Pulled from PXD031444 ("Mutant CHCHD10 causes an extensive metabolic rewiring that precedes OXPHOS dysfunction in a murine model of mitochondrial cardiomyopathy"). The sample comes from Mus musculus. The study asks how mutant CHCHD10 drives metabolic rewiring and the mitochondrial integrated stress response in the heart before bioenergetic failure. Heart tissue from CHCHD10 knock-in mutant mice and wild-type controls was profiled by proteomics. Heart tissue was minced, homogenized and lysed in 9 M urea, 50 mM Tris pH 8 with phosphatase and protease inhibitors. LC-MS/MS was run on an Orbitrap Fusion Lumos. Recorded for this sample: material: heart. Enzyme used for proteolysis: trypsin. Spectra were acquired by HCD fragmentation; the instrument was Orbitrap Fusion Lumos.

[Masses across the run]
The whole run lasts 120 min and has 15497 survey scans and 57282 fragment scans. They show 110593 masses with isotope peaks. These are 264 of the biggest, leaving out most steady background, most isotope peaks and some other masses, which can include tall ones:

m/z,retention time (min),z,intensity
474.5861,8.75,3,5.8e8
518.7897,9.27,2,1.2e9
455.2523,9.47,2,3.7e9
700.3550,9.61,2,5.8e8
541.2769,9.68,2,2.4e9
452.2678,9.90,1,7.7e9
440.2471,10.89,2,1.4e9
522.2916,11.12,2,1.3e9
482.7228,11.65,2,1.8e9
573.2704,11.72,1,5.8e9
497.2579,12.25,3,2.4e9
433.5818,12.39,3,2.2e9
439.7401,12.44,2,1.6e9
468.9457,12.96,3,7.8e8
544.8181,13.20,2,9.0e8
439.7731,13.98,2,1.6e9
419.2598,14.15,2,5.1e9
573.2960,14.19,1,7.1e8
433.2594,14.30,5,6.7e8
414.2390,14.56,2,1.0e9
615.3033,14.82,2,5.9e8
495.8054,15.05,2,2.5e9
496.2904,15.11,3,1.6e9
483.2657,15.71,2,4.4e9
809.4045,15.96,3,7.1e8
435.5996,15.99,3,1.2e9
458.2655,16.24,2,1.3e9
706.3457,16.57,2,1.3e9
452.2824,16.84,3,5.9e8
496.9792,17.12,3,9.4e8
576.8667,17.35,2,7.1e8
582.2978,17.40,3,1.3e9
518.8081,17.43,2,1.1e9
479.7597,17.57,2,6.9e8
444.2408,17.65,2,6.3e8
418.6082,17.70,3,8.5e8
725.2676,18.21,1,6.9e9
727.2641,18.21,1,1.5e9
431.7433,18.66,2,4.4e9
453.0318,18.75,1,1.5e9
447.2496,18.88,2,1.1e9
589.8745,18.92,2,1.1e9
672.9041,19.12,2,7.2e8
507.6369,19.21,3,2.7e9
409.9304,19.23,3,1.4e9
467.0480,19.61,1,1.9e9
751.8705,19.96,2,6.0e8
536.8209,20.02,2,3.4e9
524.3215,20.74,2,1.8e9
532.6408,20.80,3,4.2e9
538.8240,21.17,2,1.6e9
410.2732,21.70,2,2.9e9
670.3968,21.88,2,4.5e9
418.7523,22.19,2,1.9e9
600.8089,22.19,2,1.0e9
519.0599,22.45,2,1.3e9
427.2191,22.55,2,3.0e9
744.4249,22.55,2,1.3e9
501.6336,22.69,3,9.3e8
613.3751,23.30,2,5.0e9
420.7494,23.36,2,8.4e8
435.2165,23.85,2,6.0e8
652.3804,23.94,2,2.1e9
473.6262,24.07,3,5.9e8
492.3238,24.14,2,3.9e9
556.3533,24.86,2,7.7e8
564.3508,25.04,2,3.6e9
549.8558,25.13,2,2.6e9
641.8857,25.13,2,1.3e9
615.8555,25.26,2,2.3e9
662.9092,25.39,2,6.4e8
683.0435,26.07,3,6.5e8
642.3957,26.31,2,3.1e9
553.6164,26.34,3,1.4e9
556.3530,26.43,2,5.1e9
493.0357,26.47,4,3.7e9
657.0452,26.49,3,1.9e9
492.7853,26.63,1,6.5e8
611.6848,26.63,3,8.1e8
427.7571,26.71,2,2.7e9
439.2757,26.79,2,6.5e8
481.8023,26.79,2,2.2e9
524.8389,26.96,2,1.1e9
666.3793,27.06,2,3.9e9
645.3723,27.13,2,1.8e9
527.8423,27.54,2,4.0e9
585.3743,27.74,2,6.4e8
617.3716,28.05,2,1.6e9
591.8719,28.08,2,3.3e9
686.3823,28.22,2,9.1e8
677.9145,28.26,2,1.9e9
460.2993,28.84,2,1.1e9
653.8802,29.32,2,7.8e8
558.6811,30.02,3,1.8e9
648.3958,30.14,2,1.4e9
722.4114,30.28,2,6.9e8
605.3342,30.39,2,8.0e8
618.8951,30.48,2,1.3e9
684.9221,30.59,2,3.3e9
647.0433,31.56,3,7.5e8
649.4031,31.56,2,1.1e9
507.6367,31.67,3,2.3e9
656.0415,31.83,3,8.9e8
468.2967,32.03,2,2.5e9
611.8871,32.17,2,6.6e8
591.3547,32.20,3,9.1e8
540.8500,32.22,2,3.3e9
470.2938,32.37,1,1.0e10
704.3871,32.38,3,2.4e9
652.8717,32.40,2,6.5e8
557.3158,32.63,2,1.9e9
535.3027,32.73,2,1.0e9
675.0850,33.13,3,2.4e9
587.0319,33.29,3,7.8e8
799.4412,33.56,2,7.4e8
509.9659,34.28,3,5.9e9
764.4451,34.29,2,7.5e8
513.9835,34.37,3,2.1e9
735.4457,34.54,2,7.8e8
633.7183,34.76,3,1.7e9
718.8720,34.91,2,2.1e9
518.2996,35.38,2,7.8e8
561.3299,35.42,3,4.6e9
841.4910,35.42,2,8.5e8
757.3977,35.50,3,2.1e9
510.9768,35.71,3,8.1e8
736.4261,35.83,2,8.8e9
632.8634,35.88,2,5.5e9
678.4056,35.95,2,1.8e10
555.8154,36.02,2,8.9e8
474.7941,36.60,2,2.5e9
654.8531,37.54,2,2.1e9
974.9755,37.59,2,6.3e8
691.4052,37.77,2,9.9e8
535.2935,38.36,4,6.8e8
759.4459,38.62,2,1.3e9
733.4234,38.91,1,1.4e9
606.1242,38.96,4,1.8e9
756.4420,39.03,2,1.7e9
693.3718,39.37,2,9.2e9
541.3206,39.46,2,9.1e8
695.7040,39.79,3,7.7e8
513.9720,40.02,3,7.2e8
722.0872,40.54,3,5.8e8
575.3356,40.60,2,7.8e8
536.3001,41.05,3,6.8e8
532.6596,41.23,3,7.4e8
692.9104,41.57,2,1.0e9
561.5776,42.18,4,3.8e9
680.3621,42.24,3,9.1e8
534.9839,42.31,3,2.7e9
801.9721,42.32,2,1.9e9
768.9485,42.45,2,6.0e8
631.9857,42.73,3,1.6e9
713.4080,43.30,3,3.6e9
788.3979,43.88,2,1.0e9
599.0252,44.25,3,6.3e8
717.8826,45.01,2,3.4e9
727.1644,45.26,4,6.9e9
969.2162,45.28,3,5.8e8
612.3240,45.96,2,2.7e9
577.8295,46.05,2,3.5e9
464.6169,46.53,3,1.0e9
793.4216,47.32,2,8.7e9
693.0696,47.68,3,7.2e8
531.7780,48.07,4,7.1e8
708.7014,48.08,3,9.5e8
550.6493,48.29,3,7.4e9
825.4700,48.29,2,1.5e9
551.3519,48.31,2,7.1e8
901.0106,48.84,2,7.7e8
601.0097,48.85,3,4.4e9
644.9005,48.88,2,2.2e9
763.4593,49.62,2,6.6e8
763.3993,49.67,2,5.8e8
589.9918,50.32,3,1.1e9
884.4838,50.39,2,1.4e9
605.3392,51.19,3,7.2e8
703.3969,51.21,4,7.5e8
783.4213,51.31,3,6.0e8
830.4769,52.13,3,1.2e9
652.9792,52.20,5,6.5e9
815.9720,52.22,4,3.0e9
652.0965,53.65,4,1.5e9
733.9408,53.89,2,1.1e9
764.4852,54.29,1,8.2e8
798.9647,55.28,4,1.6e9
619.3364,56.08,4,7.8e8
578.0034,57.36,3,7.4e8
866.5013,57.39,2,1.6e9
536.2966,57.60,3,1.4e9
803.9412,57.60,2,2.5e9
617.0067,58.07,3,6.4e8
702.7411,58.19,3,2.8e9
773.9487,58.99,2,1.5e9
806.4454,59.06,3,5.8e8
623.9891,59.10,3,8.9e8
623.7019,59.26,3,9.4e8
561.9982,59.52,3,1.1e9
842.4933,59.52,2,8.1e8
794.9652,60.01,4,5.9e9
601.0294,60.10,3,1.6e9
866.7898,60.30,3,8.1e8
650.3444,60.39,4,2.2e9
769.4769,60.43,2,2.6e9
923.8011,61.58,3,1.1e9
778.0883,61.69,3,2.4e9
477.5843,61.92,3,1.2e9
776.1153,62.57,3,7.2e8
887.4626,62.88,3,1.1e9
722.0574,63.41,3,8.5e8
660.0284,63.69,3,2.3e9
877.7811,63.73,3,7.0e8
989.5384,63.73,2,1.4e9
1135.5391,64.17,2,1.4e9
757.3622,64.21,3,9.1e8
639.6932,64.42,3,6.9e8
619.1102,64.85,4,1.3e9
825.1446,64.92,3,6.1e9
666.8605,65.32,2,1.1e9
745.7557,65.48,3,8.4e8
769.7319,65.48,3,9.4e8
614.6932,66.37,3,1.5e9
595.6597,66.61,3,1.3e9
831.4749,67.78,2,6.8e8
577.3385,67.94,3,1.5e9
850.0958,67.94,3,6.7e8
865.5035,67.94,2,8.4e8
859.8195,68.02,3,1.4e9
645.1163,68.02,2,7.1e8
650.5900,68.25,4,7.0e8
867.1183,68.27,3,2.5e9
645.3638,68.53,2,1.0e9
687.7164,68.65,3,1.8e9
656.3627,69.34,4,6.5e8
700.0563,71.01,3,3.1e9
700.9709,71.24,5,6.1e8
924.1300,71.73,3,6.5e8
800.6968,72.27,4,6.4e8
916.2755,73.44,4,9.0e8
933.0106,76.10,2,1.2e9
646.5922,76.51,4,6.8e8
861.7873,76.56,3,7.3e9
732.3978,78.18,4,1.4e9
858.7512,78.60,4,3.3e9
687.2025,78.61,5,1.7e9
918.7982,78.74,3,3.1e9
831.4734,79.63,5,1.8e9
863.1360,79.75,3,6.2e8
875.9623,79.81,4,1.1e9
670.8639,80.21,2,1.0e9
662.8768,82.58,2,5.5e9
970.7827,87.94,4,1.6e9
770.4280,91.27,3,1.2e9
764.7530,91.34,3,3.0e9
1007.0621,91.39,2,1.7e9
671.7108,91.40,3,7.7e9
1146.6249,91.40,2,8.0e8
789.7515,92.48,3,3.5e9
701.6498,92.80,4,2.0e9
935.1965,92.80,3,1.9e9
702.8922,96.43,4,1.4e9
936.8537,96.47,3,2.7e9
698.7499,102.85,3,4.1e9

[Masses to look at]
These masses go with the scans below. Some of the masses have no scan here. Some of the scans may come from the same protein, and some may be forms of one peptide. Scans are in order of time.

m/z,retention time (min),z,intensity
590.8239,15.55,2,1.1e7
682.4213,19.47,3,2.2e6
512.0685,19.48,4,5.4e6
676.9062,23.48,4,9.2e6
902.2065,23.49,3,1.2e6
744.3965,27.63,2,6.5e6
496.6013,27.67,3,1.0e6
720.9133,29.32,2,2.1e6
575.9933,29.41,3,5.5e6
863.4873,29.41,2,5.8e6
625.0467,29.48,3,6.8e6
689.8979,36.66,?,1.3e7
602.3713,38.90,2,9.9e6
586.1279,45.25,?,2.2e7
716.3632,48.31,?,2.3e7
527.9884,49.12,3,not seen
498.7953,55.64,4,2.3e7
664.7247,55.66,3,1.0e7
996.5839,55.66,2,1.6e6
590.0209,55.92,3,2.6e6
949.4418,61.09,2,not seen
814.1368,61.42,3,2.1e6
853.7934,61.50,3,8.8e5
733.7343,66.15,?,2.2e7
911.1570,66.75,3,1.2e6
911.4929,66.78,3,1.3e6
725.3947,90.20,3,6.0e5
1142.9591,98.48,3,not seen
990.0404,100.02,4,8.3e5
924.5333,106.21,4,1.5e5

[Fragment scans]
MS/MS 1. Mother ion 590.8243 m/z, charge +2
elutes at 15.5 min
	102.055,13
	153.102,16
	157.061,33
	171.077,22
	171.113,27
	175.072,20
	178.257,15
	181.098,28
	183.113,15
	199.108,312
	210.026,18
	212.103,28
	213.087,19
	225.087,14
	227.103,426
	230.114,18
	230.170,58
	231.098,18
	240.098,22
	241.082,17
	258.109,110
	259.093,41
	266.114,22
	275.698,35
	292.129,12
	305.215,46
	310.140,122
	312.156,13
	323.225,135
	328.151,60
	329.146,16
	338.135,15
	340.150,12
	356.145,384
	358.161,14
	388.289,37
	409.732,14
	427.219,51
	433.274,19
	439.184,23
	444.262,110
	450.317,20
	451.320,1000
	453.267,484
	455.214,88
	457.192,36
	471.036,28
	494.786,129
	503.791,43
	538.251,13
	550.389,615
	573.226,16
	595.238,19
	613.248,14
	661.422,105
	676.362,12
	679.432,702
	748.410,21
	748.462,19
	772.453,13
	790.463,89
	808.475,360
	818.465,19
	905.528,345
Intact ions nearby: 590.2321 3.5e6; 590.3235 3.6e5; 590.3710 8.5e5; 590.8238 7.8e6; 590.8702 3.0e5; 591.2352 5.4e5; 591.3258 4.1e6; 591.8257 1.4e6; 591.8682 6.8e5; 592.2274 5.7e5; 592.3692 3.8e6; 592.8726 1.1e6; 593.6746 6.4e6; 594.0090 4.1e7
Annotated peaks:
y1 +K(+304.21) 451.320
y2 +V 550.389
y3 +E 679.432
y4 +E 808.475
y5 +P 905.528
y5^2 453.267
y6^2 +T 503.791
b2 +SS 175.072
y3-18 661.422
y4-18 790.463
y5-18^2 444.262
y6-18^2 494.786
b2-18 157.061
b3-18 258.109
b6-18 613.248
int(TP-28) 171.113
int(TP-18) 181.098
int(TP) 199.108
int(PE) 227.103
int(EE-28) 231.098
int(EE-18) 241.082
int(EE) 259.093
int(TPE-18) 310.140
int(TPE) 328.151
int(PEE-18) 338.135
int(EEV-18) 340.150
int(PEE) 356.145
int(EEV) 358.161
int(PEEV) 455.214
int(TPEE) 457.192
Imm-E 102.055
cleaved tag 305.215
Match: SSTPEEVK(+304.21) 0.99
From: Cofilin-1 (Cfl1, P18760)

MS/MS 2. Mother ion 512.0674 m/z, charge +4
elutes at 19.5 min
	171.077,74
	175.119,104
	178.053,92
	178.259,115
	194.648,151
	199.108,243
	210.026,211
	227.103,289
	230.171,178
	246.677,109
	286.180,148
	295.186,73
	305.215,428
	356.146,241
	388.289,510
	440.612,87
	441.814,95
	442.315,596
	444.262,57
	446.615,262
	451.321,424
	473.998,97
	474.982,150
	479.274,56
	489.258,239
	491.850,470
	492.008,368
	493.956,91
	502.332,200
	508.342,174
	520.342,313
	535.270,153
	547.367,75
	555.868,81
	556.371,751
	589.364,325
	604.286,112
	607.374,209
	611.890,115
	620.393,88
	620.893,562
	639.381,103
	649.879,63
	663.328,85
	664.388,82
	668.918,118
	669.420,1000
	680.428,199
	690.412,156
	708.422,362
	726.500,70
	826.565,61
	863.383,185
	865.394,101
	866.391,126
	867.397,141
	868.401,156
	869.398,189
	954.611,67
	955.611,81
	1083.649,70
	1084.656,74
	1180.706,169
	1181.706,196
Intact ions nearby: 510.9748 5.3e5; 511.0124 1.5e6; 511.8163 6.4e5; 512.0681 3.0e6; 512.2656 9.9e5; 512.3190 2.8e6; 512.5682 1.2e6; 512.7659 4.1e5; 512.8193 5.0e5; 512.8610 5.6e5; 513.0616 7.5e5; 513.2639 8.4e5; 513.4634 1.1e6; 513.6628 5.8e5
Annotated peaks:
y1 +K(+304.21) 451.321
y2^2 +K(+304.21) 442.315
y3^2 +V 491.850
y4^2 +E 556.371
y5^2 +E 620.893
y6^2 +P 669.420
y6^3 446.615
b2 +K(+304.21)S 520.342
b3 +S 607.374
b4 +T 708.422
y4-18^2 547.367
y5-18^2 611.890
b2-18 502.332
b3-18 589.364
b3-18^2 295.186
b4-18 690.412
a4 680.428
int(TP) 199.108
int(PE) 227.103
int(PEE) 356.146
cleaved tag 305.215
Match: K(+304.21)SSTPEEVK(+304.21)K(+304.21) 0.99
From: Cofilin-1 (Cfl1, P18760)

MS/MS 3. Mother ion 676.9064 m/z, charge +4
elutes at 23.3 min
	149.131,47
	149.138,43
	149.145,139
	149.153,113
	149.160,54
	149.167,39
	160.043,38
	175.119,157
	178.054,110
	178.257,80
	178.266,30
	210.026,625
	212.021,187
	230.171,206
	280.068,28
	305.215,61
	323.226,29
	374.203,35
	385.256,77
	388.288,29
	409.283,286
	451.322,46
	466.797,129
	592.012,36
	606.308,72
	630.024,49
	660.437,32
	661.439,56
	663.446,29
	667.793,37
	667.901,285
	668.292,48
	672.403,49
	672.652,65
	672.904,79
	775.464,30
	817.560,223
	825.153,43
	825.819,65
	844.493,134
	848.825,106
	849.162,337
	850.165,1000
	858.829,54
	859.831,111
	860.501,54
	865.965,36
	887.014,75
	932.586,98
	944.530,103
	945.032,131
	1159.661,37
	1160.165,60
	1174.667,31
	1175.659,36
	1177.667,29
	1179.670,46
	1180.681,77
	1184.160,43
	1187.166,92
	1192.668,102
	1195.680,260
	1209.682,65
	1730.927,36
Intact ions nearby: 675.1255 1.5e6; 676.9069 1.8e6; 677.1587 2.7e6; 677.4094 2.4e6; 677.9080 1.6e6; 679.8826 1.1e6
Annotated peaks:
y1 +R 175.119
y3 +PI 385.256
y4 +K(+304.21) 817.560
y4^2 409.283
y5 +D 932.586
y5^2 466.797
b7^2 887.014
b8^2 +D 944.530
b8^3 630.024
y9-18^2 860.501
prec-18^4 672.403
prec-17^4 672.652
cleaved tag 305.215
prec-17^4+i 672.904
b8^2+i 945.032
Match: (+304.21)-TK(+304.21)EEEK(+304.21)DDK(+304.21)PIR 0.90
From: 26S proteasome regulatory subunit 7 (Psmc2, P46471)

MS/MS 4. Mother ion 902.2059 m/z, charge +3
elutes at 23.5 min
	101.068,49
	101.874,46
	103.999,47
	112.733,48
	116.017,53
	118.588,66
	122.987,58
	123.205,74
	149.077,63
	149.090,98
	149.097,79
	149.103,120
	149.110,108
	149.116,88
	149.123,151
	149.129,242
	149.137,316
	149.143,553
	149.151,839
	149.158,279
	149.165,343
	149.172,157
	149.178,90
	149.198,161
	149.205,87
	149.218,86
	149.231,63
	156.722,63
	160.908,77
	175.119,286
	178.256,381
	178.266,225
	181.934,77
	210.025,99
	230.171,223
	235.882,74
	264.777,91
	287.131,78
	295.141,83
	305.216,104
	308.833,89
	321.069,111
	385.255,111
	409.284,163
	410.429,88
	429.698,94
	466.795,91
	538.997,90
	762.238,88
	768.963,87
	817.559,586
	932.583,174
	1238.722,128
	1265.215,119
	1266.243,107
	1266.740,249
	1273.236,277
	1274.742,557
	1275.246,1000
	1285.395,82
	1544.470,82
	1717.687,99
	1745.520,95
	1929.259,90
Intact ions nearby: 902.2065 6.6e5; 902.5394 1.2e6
The same neutral mass as scan 3, in a different charge state and at about the same time. Shared peaks include that scan's y1, y3, y4, y4^2, y5 and y5^2.
Annotated peaks:
y1 +R 175.119
y3 +PI 385.255
y4 +K(+304.21) 817.559
y4^2 409.284
y5 +D 932.583
y5^2 466.795
cleaved tag 305.216
Match: (+304.21)-TK(+304.21)EEEK(+304.21)DDK(+304.21)PIR 0.90
From: 26S proteasome regulatory subunit 7 (Psmc2, P46471)

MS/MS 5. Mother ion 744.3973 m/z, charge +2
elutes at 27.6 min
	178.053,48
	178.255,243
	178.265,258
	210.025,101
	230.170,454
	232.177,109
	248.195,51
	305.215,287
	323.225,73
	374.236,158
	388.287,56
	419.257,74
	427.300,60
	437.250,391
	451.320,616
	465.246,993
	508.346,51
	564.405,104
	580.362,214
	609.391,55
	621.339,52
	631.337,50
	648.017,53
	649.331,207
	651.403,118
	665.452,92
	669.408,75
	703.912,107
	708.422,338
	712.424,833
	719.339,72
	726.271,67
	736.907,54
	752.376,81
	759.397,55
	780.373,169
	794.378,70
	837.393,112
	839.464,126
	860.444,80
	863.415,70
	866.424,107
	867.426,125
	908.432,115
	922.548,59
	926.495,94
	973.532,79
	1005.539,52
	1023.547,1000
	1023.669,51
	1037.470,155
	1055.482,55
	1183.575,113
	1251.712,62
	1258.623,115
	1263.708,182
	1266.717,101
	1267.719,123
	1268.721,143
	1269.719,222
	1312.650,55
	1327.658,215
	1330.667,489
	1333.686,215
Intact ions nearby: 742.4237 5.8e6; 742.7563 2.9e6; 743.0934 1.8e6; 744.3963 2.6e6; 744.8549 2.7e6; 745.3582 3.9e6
Annotated peaks:
y1 +K(+304.21) 451.320
y2 +E 580.362
y3 +A 651.403
y4 +G 708.422
y5 +M 839.464
y6 +S 926.495
y7 +P 1023.547
b1 +(+304.21)-C(+57.02) 465.246
b3 +PS 649.331
b4 +M 780.373
b5 +G 837.393
b6 +A 908.432
b7 +E 1037.470
y7-18 1005.539
a1 437.250
a3 621.339
a4 752.376
cleaved tag 305.215
Match: (+304.21)-C(+57.02)PSMGAEK(+304.21) 0.99
From: Glycylpeptide N-tetradecanoyltransferase 1 (Nmt1, O70310)

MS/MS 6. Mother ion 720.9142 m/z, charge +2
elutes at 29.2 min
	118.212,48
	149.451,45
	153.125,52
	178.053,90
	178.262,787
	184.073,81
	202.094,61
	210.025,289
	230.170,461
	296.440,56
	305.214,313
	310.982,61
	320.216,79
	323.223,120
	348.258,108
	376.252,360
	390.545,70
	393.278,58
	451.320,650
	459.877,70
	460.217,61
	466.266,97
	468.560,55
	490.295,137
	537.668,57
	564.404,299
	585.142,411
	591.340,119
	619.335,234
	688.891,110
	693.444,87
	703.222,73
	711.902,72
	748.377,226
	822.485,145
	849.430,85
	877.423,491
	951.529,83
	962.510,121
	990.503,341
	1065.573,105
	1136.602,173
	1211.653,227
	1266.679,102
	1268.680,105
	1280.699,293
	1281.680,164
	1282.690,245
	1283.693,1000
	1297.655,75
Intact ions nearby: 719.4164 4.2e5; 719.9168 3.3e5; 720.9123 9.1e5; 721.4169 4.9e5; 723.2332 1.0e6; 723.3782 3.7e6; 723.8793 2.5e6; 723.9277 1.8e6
Annotated peaks:
y1 +K(+304.21) 451.320
y2 +L 564.404
y3 +E 693.444
y4 +E 822.485
y5 +E 951.529
y6 +N 1065.573
b1 +(+304.21)-A 376.252
b2 +N 490.295
b3 +E 619.335
b4 +E 748.377
b5 +E 877.423
b6 +L 990.503
a1 348.258
a3 591.340
a5 849.430
a6 962.510
prec-18^2 711.902
cleaved tag 305.214
Match: (+304.21)-ANEEELK(+304.21) 0.99
From: 26S proteasome non-ATPase regulatory subunit 6 (Psmd6, Q99JI4)

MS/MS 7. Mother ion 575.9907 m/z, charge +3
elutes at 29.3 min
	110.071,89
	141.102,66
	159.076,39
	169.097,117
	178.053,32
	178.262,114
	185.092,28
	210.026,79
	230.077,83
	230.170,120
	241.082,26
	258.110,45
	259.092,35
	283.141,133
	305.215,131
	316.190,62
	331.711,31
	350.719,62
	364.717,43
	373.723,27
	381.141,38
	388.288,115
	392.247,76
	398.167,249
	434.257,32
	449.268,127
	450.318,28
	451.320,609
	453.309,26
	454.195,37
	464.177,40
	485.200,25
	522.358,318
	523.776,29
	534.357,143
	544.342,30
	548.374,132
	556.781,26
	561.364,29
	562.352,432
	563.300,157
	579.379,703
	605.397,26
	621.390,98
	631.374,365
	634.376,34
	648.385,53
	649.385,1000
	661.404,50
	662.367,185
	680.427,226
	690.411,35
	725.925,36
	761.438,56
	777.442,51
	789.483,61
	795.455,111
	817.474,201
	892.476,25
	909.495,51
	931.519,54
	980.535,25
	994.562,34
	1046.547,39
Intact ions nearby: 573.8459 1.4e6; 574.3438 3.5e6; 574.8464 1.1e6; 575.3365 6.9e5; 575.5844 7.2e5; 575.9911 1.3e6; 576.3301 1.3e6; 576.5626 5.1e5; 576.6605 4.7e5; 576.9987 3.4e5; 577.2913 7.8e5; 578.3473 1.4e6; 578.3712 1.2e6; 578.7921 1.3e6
Annotated peaks:
y1 +K(+304.21) 451.320
y2 +A 522.358
y3 +G 579.379
y4 +T 680.427
y5 +D 795.455
y6 +N 909.495
y7 +A 980.535
b1 +(+304.21)-S 392.247
b2 +G 449.268
b3 +L 562.352
b4 +S 649.385
b6 +PA 817.474
b7 +N 931.519
b8 +D 1046.547
y3-18 561.364
y4-18^2 331.711
y5-18 777.442
y6-17 892.476
b3-18 544.342
b4-18 631.374
a3 534.357
a4 621.390
a6 789.483
int(PA-28) 141.102
int(TG) 159.076
int(PA) 169.097
int(SP) 185.092
int(ND) 230.077
int(PAN) 283.141
int(PAND) 398.167
cleaved tag 305.215
Match: (+304.21)-SGLSPANDTGAK(+304.21) 0.90
From: Glycylpeptide N-tetradecanoyltransferase 1 (Nmt1, O70310)

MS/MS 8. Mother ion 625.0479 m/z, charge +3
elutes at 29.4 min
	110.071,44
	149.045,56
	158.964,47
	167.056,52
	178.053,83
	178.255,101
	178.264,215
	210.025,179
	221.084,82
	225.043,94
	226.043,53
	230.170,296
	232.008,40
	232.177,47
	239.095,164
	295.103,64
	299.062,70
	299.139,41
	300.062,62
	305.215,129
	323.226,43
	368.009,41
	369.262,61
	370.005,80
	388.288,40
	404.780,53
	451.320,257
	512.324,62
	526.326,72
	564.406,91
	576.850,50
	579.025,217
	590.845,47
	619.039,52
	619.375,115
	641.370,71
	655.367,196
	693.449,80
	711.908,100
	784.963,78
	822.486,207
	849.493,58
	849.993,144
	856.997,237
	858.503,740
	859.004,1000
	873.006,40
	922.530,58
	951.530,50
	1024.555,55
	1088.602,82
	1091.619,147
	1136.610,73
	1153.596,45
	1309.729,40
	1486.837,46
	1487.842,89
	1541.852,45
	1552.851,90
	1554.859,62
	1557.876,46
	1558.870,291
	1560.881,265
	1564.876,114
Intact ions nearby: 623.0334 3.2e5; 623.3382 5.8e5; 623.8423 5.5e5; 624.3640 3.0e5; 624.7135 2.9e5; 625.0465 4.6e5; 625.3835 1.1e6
Relative to scan 6, this peptide measures about 432.31 Da heavier. Shared peaks include scan 6's y1, y2, y3, y4 and y5. Moved by the same mass: that scan's b5 to 1309.729 (b6 here).
Annotated peaks:
y1 +K(+304.21) 451.320
y2 +L 564.406
y3 +E 693.449
y4 +E 822.486
y5 +E 951.530
y7 +AN 1136.610
b1^2 +(+304.21)-K(+304.21) 369.262
b2^2 +A 404.780
b4^2 +NE 526.326
b5^2 +E 590.845
b6 +E 1309.729
b6^2 655.367
b7^2 +L 711.908
prec-18^3 619.039
prec-17^3 619.375
cleaved tag 305.215
Match: (+304.21)-K(+304.21)ANEEELK(+304.21) 0.99
From: 26S proteasome non-ATPase regulatory subunit 6 (Psmd6, Q99JI4)

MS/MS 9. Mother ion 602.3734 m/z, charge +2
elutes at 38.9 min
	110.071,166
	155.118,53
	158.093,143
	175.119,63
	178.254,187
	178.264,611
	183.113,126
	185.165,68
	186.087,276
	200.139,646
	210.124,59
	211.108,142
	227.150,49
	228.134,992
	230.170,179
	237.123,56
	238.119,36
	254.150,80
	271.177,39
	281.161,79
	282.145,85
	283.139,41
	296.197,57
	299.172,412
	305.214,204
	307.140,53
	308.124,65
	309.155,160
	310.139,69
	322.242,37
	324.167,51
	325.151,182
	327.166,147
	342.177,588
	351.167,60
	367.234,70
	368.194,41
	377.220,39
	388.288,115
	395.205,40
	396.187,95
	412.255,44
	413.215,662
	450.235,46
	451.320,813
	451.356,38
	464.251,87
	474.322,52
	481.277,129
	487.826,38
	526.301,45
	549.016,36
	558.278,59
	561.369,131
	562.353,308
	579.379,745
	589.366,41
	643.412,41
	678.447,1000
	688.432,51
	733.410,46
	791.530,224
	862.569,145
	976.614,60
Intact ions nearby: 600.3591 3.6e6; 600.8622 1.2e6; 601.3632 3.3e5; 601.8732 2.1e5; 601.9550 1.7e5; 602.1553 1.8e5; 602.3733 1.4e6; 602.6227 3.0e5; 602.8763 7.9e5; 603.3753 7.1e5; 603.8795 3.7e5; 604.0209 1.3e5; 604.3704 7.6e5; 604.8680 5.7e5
Annotated peaks:
y1 +K(+304.21) 451.320
y2 +Q 579.379
y3 +V 678.447
y4 +I 791.530
y5 +A 862.569
y6 +N 976.614
b2 +NL 228.134
b3 +N 342.177
b4 +A 413.215
b5 +I 526.301
y2-18 561.369
y2-17 562.353
b2-18 210.124
b2-17 211.108
b3-18 324.167
b3-17 325.151
b4-18 395.205
b4-17 396.187
a2 200.139
int(NA-28) 158.093
int(NA) 186.087
int(LNA) 299.172
int(LNAI) 412.255
cleaved tag 305.214
Match: NLNAIVQK(+304.21) 0.99
From: Coronin-1A (Coro1a, O89053)

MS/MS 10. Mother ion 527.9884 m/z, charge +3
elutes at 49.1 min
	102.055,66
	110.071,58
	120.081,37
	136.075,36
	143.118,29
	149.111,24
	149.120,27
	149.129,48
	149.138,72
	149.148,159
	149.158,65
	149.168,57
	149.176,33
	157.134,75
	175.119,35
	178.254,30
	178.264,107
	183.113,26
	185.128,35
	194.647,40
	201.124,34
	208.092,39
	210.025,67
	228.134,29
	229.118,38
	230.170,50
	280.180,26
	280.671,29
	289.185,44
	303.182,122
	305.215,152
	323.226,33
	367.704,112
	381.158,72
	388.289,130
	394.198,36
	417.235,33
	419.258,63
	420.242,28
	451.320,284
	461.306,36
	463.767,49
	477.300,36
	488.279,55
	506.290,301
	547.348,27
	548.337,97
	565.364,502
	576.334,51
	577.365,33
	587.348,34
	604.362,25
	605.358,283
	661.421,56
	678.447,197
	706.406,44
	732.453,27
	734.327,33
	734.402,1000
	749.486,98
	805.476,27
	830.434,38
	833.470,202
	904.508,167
Annotated peaks:
y1 +K(+304.21) 451.320
y2 +N 565.364
y3 +L 678.447
y4 +A 749.486
b1 +(+304.21)-N 419.258
b2 +S 506.290
b3 +V 605.358
b4 +E 734.402
b5 +V 833.470
b6 +A 904.508
y2-17 548.337
y3-17 661.421
y4-17 732.453
b2-18 488.279
b3-18 587.348
a3 577.365
a4 706.406
a5 805.476
int(AL-28) 157.134
int(AL) 185.128
int(VE-28) 201.124
int(LN) 228.134
int(VE) 229.118
Imm-E 102.055
cleaved tag 305.215
Match: (+304.21)-NSVEVALNK(+304.21) 0.99
From: Tyrosine--tRNA ligase, cytoplasmic (Yars1, Q91WQ3)

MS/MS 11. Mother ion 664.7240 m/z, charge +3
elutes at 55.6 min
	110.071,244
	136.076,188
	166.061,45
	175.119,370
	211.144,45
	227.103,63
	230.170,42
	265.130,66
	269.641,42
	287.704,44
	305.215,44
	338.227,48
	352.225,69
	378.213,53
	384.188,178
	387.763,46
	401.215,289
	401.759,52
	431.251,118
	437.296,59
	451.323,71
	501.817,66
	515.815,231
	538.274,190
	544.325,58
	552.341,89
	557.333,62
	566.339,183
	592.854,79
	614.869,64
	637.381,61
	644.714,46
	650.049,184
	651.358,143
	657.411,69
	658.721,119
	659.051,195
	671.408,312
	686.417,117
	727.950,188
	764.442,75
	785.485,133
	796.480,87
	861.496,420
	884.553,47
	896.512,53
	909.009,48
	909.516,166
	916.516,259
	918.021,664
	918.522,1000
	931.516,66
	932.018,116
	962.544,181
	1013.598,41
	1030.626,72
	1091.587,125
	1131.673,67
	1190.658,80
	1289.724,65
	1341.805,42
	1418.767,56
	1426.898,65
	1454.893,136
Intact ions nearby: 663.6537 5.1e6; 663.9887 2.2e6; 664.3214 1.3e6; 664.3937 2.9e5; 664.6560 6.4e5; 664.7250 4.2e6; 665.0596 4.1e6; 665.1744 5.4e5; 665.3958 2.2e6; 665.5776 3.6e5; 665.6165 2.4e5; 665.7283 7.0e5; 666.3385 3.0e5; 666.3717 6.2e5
Annotated peaks:
y1 +R 175.119
y3 +PE 401.215
y4 +H 538.274
y4^2 269.641
y5 +L 651.358
y6 +L 764.442
y7 +P 861.496
y7^2 431.251
y8 +T 962.544
y9 +E 1091.587
y10 +V 1190.658
y11 +V 1289.724
y12 +E 1418.767
b2^2 +(+304.21)-LR 287.704
b3^2 +E 352.225
b4^2 +V 401.759
b6 +VE 1030.626
b6^2 515.815
b7 +T 1131.673
b7^2 566.339
b8^2 +P 614.869
b9 +L 1341.805
b9^2 671.408
b10 +L 1454.893
b10^2 727.950
b11^2 +H 796.480
y3-17 384.188
b3-17 686.417
b4-17 785.485
b5-17 884.553
b6-17 1013.598
b7-18^2 557.333
a10 1426.898
prec-18^3 658.721
prec-17^3 659.051
int(PL) 211.144
int(PE) 227.103
Imm-H 110.071
cleaved tag 305.215
Match: (+304.21)-LREVVETPLLHPER 0.99
From: 26S proteasome regulatory subunit 7 (Psmc2, P46471)

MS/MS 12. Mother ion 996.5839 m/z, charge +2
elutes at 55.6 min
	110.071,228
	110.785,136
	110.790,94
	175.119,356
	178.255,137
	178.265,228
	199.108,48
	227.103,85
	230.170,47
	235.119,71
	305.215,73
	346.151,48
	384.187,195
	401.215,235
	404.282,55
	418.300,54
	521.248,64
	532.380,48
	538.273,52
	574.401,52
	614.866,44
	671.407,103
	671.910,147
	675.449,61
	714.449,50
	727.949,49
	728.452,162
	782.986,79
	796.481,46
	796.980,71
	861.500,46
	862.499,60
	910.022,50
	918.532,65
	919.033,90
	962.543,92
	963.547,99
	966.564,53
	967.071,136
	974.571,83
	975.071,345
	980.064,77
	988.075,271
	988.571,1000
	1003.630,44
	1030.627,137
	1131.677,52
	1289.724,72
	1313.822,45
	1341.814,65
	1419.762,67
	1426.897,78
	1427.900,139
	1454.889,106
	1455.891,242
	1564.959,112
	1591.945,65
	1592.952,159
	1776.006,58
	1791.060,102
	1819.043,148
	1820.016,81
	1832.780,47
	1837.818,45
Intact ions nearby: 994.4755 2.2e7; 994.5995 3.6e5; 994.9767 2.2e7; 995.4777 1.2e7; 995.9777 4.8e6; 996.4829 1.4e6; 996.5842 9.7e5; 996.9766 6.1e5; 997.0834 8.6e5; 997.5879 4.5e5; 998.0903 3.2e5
The same neutral mass as scan 11, at another charge and at about the same time. Shared peaks include scan 11's b10^2, b11^2, y1, y3, y4, y7, y8 and y11.
Annotated peaks:
y1 +R 175.119
y3 +PE 401.215
y4 +H 538.273
y7 +PLL 861.500
y8 +T 962.543
y11 +VVE 1289.724
b1 +(+304.21)-L 418.300
b2 +R 574.401
b6 1030.627
b7 +T 1131.677
b8^2 +P 614.866
b9 +L 1341.814
b9^2 671.407
b10 +L 1454.889
b10^2 727.949
b11 +H 1591.945
b11^2 796.481
y3-17 384.187
y4-17 521.248
a3 675.449
a9 1313.822
a10 1426.897
prec-17^2 988.075
Imm-H 110.071
cleaved tag 305.215
b9^2+i 671.910
b11^2+i 796.980
y8+i 963.547
Match: (+304.21)-LREVVETPLLHPER 0.99
From: 26S proteasome regulatory subunit 7 (Psmc2, P46471)

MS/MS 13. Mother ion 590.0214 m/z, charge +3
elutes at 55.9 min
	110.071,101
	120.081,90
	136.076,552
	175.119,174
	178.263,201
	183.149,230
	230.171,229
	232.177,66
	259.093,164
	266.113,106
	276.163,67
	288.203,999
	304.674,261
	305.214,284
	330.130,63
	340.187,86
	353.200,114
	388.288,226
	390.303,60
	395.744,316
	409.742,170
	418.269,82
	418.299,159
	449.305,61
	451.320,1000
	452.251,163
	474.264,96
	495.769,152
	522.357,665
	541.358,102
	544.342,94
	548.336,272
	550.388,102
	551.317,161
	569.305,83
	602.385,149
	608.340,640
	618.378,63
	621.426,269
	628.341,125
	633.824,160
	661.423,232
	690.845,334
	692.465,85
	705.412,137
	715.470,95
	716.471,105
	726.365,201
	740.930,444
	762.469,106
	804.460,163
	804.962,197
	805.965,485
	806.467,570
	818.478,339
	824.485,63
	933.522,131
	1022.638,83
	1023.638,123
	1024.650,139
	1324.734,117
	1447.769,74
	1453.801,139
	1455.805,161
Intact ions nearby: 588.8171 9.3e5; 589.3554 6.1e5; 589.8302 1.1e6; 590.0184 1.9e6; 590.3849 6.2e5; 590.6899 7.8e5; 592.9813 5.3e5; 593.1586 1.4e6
Annotated peaks:
y1 +R 175.119
y2 +L 288.203
y4^2 +K(+304.21)D 418.269
b1 +(+304.21)-L 418.299
b4 +SAE 705.412
b6 +LD 933.522
b8^2 +K(+304.21)D 740.930
a1 390.303
cleaved tag 305.214
Match: (+304.21)-LSAELDK(+304.21)DLR 0.99
From: Vinexin (Sorbs3, Q9R1Z8)

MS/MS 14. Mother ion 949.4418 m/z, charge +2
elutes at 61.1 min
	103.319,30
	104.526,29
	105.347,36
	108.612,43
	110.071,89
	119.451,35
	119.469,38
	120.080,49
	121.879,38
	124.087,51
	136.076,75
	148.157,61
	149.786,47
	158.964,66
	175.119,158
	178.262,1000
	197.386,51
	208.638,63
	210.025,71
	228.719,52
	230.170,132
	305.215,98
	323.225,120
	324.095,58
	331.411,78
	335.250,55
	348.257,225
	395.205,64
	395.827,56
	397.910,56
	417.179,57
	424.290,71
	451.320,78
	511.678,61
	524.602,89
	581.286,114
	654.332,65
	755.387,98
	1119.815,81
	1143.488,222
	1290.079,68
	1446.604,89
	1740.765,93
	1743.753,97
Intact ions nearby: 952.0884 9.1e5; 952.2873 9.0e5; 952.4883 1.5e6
Annotated peaks:
y1 +R 175.119
y3 +GY 395.205
y4 +W 581.286
y9 1143.488
y12 +TSD 1446.604
b4 755.387
a1 424.290
int(TEW) 417.179
Imm-F 120.080
Imm-Y 136.076
cleaved tag 305.215
Match: (+304.21)-FTSDMSNTEWGYR 0.90
From: Zinc finger ZZ-type and EF-hand domain-containing protein 1 (Zzef1, Q5SSH7)

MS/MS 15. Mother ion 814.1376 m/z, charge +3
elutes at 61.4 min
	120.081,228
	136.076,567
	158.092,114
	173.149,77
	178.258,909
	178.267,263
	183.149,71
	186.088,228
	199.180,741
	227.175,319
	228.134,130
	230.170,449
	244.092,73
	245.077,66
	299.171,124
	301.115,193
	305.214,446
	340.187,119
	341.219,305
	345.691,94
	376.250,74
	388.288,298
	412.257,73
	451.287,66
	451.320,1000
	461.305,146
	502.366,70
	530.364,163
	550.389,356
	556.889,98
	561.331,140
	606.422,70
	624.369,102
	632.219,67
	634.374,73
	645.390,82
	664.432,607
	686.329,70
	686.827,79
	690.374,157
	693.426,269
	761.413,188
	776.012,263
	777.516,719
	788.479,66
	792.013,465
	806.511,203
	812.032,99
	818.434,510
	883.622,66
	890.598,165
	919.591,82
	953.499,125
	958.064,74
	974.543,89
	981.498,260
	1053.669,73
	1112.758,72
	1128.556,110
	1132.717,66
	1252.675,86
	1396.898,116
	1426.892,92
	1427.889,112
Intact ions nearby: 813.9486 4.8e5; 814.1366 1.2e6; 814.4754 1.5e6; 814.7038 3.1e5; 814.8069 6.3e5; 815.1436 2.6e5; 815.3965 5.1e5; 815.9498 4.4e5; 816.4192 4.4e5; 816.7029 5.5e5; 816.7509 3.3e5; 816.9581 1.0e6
Annotated peaks:
y1 +K(+304.21) 451.320
y2 +V 550.389
y3 +N 664.432
y4 +I 777.516
y5 +I 890.598
y6 +Y 1053.669
y8^2 +PK(+304.21) 792.013
b2 +II 227.175
b3 +N 341.219
b4 +A 412.257
a2 199.180
int(INA) 299.171
int(NAD) 301.115
int(DPK(+304.21)) 645.390
int(PK(+304.21)Y) 693.426
int(PK(+304.21)YI) 806.511
int(PK(+304.21)YII) 919.591
Imm-Y 136.076
cleaved tag 305.214
Match: IINADSEDPK(+304.21)YIINVK(+304.21) 0.99
From: 26S proteasome regulatory subunit 7 (Psmc2, P46471)

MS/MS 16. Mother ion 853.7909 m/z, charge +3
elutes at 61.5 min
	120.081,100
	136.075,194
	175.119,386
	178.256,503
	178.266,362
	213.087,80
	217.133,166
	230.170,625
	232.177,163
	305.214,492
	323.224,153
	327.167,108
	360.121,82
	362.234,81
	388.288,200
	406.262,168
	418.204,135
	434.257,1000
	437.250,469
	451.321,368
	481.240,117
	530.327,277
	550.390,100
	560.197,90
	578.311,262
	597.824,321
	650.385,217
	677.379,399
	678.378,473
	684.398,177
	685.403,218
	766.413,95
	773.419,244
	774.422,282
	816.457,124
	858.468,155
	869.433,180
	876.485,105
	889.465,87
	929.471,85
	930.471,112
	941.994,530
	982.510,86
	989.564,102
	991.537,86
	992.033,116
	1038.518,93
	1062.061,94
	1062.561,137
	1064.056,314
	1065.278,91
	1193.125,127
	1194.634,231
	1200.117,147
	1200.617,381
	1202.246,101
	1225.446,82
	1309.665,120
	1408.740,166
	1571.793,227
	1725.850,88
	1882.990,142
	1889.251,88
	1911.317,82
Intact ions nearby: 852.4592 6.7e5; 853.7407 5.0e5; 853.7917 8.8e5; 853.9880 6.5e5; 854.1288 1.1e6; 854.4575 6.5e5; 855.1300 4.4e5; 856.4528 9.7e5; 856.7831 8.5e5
Annotated peaks:
y1 +R 175.119
y3 +VY 437.250
y6 +TLD 766.413
y7 +Y 929.471
y13^2 991.537
b1 +(+304.21)-G 362.234
b3 +TD 578.311
b5 +YQ 869.433
b6 +L 982.510
b13^2 1062.061
b15^2 +VY 1193.125
Imm-Y 136.075
cleaved tag 305.214
y13^2+i 992.033
b13^2+i 1062.561
Match: (+304.21)-GTDYQLSK(+304.21)EYTLDVYR 0.99
From: Tyrosine--tRNA ligase, cytoplasmic (Yars1, Q91WQ3)
Likely co-fragmented peptide: (+304.21)-EPFPTIYVDSQK(+304.21)ENER, 3+, precursor 854.12. Ions: y3 418.204, b3 678.378, b6 989.564, y7 1194.634, y8 1309.665, y9 1408.740, y10 1571.793, y13 1882.990

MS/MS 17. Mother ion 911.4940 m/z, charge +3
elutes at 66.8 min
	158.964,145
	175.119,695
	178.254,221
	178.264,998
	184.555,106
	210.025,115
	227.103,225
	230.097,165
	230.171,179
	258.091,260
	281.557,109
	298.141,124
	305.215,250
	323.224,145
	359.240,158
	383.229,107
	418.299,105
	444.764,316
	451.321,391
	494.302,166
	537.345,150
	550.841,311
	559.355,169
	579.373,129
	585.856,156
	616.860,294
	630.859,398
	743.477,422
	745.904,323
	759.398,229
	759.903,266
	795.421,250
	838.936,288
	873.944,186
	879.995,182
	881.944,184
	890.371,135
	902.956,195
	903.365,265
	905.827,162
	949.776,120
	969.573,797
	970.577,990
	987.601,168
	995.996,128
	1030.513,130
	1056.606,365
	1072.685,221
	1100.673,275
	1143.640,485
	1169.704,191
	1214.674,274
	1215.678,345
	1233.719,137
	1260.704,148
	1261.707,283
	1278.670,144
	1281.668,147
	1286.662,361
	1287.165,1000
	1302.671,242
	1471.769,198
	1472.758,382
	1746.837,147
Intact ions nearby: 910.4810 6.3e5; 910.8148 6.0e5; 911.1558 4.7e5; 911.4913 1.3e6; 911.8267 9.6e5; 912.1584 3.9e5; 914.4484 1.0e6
Annotated peaks:
y1 +R 175.119
y3 +AI 359.240
y5 +TV 559.355
y7 +AL 743.477
y9 +PE 969.573
y10 +S 1056.606
y11 +S 1143.640
y12 +A 1214.674
y14 +PC(+57.02) 1471.769
b5^2 444.764
b6^2 +V 494.302
b7 +I 1100.673
b7^2 550.841
b8 +C(+57.02) 1260.704
b8^2 630.859
b10^2 +PC(+57.02) 759.398
b13^2 +ASS 881.944
b16^2 +PEA 1030.513
a7 1072.685
int(PEA) 298.141
cleaved tag 305.215
b10^2+i 759.903
y9+i 970.577
y12+i 1215.678
b8+i 1261.707
Match: (+304.21)-GLRQEVIC(+57.02)PC(+57.02)ASSPEALTVAIR picked at isotope +1 0.98
From: Disco interacting protein 2 homolog C (Dip2c, E9PWR4)

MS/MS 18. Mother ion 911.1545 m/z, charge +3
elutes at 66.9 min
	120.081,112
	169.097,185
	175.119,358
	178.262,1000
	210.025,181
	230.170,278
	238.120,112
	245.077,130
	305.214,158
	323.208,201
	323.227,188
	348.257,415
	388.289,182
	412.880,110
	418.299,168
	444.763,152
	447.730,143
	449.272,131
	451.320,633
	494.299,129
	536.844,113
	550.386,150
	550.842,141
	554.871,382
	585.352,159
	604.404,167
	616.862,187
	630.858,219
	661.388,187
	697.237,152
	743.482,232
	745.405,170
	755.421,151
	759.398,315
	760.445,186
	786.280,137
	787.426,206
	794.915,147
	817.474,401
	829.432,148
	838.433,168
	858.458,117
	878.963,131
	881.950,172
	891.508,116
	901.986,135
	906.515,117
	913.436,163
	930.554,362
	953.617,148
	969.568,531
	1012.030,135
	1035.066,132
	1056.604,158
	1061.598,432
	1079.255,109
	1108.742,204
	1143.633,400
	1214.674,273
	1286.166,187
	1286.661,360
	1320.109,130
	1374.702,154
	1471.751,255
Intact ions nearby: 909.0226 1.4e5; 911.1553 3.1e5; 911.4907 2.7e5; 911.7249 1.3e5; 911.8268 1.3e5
Annotated peaks:
y1 +R 175.119
y7 743.482
y9 +PE 969.568
y10 +S 1056.604
y11 +S 1143.633
y12 +A 1214.674
y13 +C(+57.02) 1374.702
y14 +P 1471.751
b5^2 444.763
b6^2 +V 494.299
b7^2 +I 550.842
b8^2 +C(+57.02) 630.858
b10^2 +PC(+57.02) 759.398
b11^2 +A 794.915
b12^2 +S 838.433
b13^2 +S 881.950
b12-18^2 829.432
cleaved tag 305.214
Match: (+304.21)-GLRQEVIC(+57.02)PC(+57.02)ASSPEALTVAIR 0.98
From: Disco interacting protein 2 homolog C (Dip2c, E9PWR4)

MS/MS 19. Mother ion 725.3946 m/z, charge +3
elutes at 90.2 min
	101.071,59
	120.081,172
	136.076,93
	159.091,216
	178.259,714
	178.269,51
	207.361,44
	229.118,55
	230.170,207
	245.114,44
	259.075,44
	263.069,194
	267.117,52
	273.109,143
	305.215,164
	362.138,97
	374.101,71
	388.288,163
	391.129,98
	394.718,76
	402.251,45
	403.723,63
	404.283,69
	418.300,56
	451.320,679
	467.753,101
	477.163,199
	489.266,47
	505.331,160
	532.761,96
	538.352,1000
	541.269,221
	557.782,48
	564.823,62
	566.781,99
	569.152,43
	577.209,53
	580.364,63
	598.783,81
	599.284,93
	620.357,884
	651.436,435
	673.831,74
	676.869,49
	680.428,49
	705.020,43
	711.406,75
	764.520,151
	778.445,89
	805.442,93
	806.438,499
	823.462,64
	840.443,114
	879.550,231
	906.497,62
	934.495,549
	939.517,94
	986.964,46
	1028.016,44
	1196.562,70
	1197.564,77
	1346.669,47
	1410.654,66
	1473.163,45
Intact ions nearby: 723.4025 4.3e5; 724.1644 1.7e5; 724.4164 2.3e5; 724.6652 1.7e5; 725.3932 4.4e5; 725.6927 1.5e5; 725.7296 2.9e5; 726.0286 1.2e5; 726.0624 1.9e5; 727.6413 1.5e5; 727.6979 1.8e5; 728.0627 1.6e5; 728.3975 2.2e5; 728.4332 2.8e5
Annotated peaks:
y1 +K(+304.21) 451.320
y2 +S 538.352
y3 +L 651.436
y4 +L 764.520
y5 +D 879.550
b2 +(+304.21)-SL 505.331
b3 +D 620.357
b4 +W 806.438
b5 +Q 934.495
b7 +M(+15.99)D 1196.562
b9 +VD 1410.654
a4 778.445
a5 906.497
int(LD) 229.118
int(M(+15.99)D) 263.069
int(M(+15.99)DV) 362.138
int(QM(+15.99)D) 391.129
int(M(+15.99)DVD) 477.163
int(DWQM(+15.99)) 577.209
Imm-Q 101.071
Imm-W 159.091
cleaved tag 305.215
b7+i 1197.564
Match: (+304.21)-SLDWQM(+15.99)DVDLLSK(+304.21) 0.99
From: 26S proteasome non-ATPase regulatory subunit 6 (Psmd6, Q99JI4)

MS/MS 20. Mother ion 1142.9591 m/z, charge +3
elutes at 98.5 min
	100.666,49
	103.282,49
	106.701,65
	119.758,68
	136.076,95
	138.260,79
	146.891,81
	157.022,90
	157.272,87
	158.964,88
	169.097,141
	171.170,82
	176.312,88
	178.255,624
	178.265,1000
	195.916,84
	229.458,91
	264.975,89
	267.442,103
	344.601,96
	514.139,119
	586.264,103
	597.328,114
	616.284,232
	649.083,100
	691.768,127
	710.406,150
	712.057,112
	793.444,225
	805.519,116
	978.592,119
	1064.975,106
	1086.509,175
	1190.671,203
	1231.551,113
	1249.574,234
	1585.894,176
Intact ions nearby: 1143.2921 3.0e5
Annotated peaks:
y5 978.592
y7 +PD 1190.671
y11 1585.894
y11^2 793.444
b2 +(+304.21)-YE 597.328
b3 +L 710.406
b6 +C(+57.02)DT 1086.509
b7 +Y 1249.574
b7-18 1231.551
Imm-Y 136.076
Match: (+304.21)-YELC(+57.02)DTYPALLVVPANIPDEELK(+304.21)R 0.90
From: Phosphatidylinositol-3,5-bisphosphate 3-phosphatase MTMR2 (Mtmr2, Q9Z2D1)

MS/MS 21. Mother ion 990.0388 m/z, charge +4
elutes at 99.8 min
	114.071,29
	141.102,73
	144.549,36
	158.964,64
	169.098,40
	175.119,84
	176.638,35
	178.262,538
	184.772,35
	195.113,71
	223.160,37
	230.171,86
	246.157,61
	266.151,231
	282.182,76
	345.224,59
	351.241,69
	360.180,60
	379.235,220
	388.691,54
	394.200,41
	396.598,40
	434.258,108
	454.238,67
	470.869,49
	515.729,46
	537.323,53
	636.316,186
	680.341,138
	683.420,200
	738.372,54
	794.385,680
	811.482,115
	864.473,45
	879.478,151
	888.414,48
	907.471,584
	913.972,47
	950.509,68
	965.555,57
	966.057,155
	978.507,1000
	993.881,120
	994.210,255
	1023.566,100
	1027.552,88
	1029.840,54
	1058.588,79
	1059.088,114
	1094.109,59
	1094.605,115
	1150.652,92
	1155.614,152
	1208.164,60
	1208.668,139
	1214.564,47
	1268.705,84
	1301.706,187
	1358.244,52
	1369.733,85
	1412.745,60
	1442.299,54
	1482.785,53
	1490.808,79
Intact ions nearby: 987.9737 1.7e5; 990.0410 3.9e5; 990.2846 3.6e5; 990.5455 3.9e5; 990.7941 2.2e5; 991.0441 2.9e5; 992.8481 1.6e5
Annotated peaks:
y1 +R 175.119
y2 +A 246.157
y3 +V 345.224
y6 +PLQ 683.420
y7 +Q 811.482
y9 +SE 1027.552
y10 +Q 1155.614
y11 +L 1268.705
y12 +T 1369.733
y14^2 +K(+304.21)Q 965.555
y16^2 +AD 1058.588
y17^2 +A 1094.109
y18^2 +L 1150.652
y19^2 +D 1208.164
y24^3 993.881
b1 +(+304.21)-E 434.258
b3 +SD 636.316
b5 +TG 794.385
b6 +L 907.471
b7 +A 978.507
a6 879.478
a7 950.509
int(AP-28) 141.102
int(AP) 169.098
int(PP) 195.113
int(APP) 266.151
int(LAP) 282.182
int(LAPP) 379.235
int(PPALWD) 680.341
y24^3+i 994.210
y16^2+i 1059.088
y17^2+i 1094.605
y19^2+i 1208.668
Match: (+304.21)-ESDTGLAPPALWDLAADK(+304.21)QTLQSEQPLQVAR 0.99
From: 26S proteasome regulatory subunit 7 (Psmc2, P46471)

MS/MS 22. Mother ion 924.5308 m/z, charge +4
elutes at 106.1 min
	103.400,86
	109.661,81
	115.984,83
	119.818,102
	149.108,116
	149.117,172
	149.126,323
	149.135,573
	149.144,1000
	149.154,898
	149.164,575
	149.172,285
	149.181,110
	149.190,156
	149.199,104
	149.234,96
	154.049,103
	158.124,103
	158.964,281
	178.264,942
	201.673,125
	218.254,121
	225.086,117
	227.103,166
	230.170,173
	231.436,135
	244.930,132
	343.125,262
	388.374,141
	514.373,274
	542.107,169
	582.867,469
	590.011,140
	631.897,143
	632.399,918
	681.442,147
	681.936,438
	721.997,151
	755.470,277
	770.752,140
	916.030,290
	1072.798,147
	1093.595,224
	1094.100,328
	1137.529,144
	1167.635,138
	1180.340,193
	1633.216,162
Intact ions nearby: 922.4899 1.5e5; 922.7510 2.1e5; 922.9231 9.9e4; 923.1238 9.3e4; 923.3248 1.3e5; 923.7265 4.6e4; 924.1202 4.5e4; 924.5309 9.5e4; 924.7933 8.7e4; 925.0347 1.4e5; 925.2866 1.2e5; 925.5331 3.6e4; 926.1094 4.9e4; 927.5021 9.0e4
Annotated peaks:
y4 514.373
y13^2 916.030
y16^2 +PEE 1093.595
b5^2 582.867
b6^2 +V 632.399
b7^2 +V 681.936
b8^2 +F 755.470
y16^2+i 1094.100
Match: (+304.21)-IK(+304.21)NEAVVFPEEPEVSEDLK(+304.21)DLILR 0.90
From: Calcium/calmodulin-dependent protein kinase kinase 1 (Camkk1, Q8VBY2)

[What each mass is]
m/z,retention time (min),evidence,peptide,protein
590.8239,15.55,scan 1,SSTPEEVK(+304.21),Cfl1
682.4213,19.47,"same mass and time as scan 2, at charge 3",K(+304.21)SSTPEEVK(+304.21)K(+304.21),Cfl1
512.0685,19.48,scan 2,K(+304.21)SSTPEEVK(+304.21)K(+304.21),Cfl1
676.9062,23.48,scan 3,(+304.21)-TK(+304.21)EEEK(+304.21)DDK(+304.21)PIR,Psmc2
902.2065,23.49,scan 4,(+304.21)-TK(+304.21)EEEK(+304.21)DDK(+304.21)PIR,Psmc2
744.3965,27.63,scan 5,(+304.21)-C(+57.02)PSMGAEK(+304.21),Nmt1
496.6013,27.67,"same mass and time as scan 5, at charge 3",(+304.21)-C(+57.02)PSMGAEK(+304.21),Nmt1
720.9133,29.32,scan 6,(+304.21)-ANEEELK(+304.21),Psmd6
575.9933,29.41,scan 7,(+304.21)-SGLSPANDTGAK(+304.21),Nmt1
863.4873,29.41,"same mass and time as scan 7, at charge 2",(+304.21)-SGLSPANDTGAK(+304.21),Nmt1
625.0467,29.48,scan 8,(+304.21)-K(+304.21)ANEEELK(+304.21),Psmd6
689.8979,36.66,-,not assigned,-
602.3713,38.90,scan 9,NLNAIVQK(+304.21),Coro1a
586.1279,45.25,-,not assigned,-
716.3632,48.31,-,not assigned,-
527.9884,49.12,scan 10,(+304.21)-NSVEVALNK(+304.21),Yars1
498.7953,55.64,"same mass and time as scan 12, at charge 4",(+304.21)-LREVVETPLLHPER,Psmc2
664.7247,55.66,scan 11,(+304.21)-LREVVETPLLHPER,Psmc2
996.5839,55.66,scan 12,(+304.21)-LREVVETPLLHPER,Psmc2
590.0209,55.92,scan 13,(+304.21)-LSAELDK(+304.21)DLR,Sorbs3
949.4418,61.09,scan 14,(+304.21)-FTSDMSNTEWGYR,Zzef1
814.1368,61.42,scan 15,IINADSEDPK(+304.21)YIINVK(+304.21),Psmc2
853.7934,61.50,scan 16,(+304.21)-GTDYQLSK(+304.21)EYTLDVYR,Yars1
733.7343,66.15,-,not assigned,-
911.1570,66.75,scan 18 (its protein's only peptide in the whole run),(+304.21)-GLRQEVIC(+57.02)PC(+57.02)ASSPEALTVAIR,Dip2c (rests on one peptide)
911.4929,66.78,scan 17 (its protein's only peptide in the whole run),(+304.21)-GLRQEVIC(+57.02)PC(+57.02)ASSPEALTVAIR picked at isotope +1,Dip2c (rests on one peptide)
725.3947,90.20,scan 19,(+304.21)-SLDWQM(+15.99)DVDLLSK(+304.21),Psmd6
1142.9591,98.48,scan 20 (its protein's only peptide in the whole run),(+304.21)-YELC(+57.02)DTYPALLVVPANIPDEELK(+304.21)R,Mtmr2 (rests on one peptide)
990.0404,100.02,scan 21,(+304.21)-ESDTGLAPPALWDLAADK(+304.21)QTLQSEQPLQVAR,Psmc2
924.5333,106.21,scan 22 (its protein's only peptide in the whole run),(+304.21)-IK(+304.21)NEAVVFPEEPEVSEDLK(+304.21)DLILR,Camkk1 (rests on one peptide)

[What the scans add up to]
- Scans 1 and 2: 2 peptides of Cofilin-1 (Cfl1, P18760). These scans cover residues 22-31 of its 166 residues.
- Scans 3, 4, 11, 12, 15 and 21: 4 peptides of 26S proteasome regulatory subunit 7 (Psmc2, P46471). These scans cover residues 12-23, 67-97, 101-116 and 187-200 of its 433 residues.
- Scans 5 and 7: 2 peptides of Glycylpeptide N-tetradecanoyltransferase 1 (Nmt1, O70310). These scans cover residues 44-55 and 483-490 of its 496 residues.
- Scans 6, 8 and 19: 3 peptides of 26S proteasome non-ATPase regulatory subunit 6 (Psmd6, Q99JI4). These scans cover residues 60-72 and 75-82 of its 389 residues.
- Scans 10 and 16: 2 peptides of Tyrosine--tRNA ligase, cytoplasmic (Yars1, Q91WQ3). These scans cover residues 120-135 and 311-319 of its 528 residues.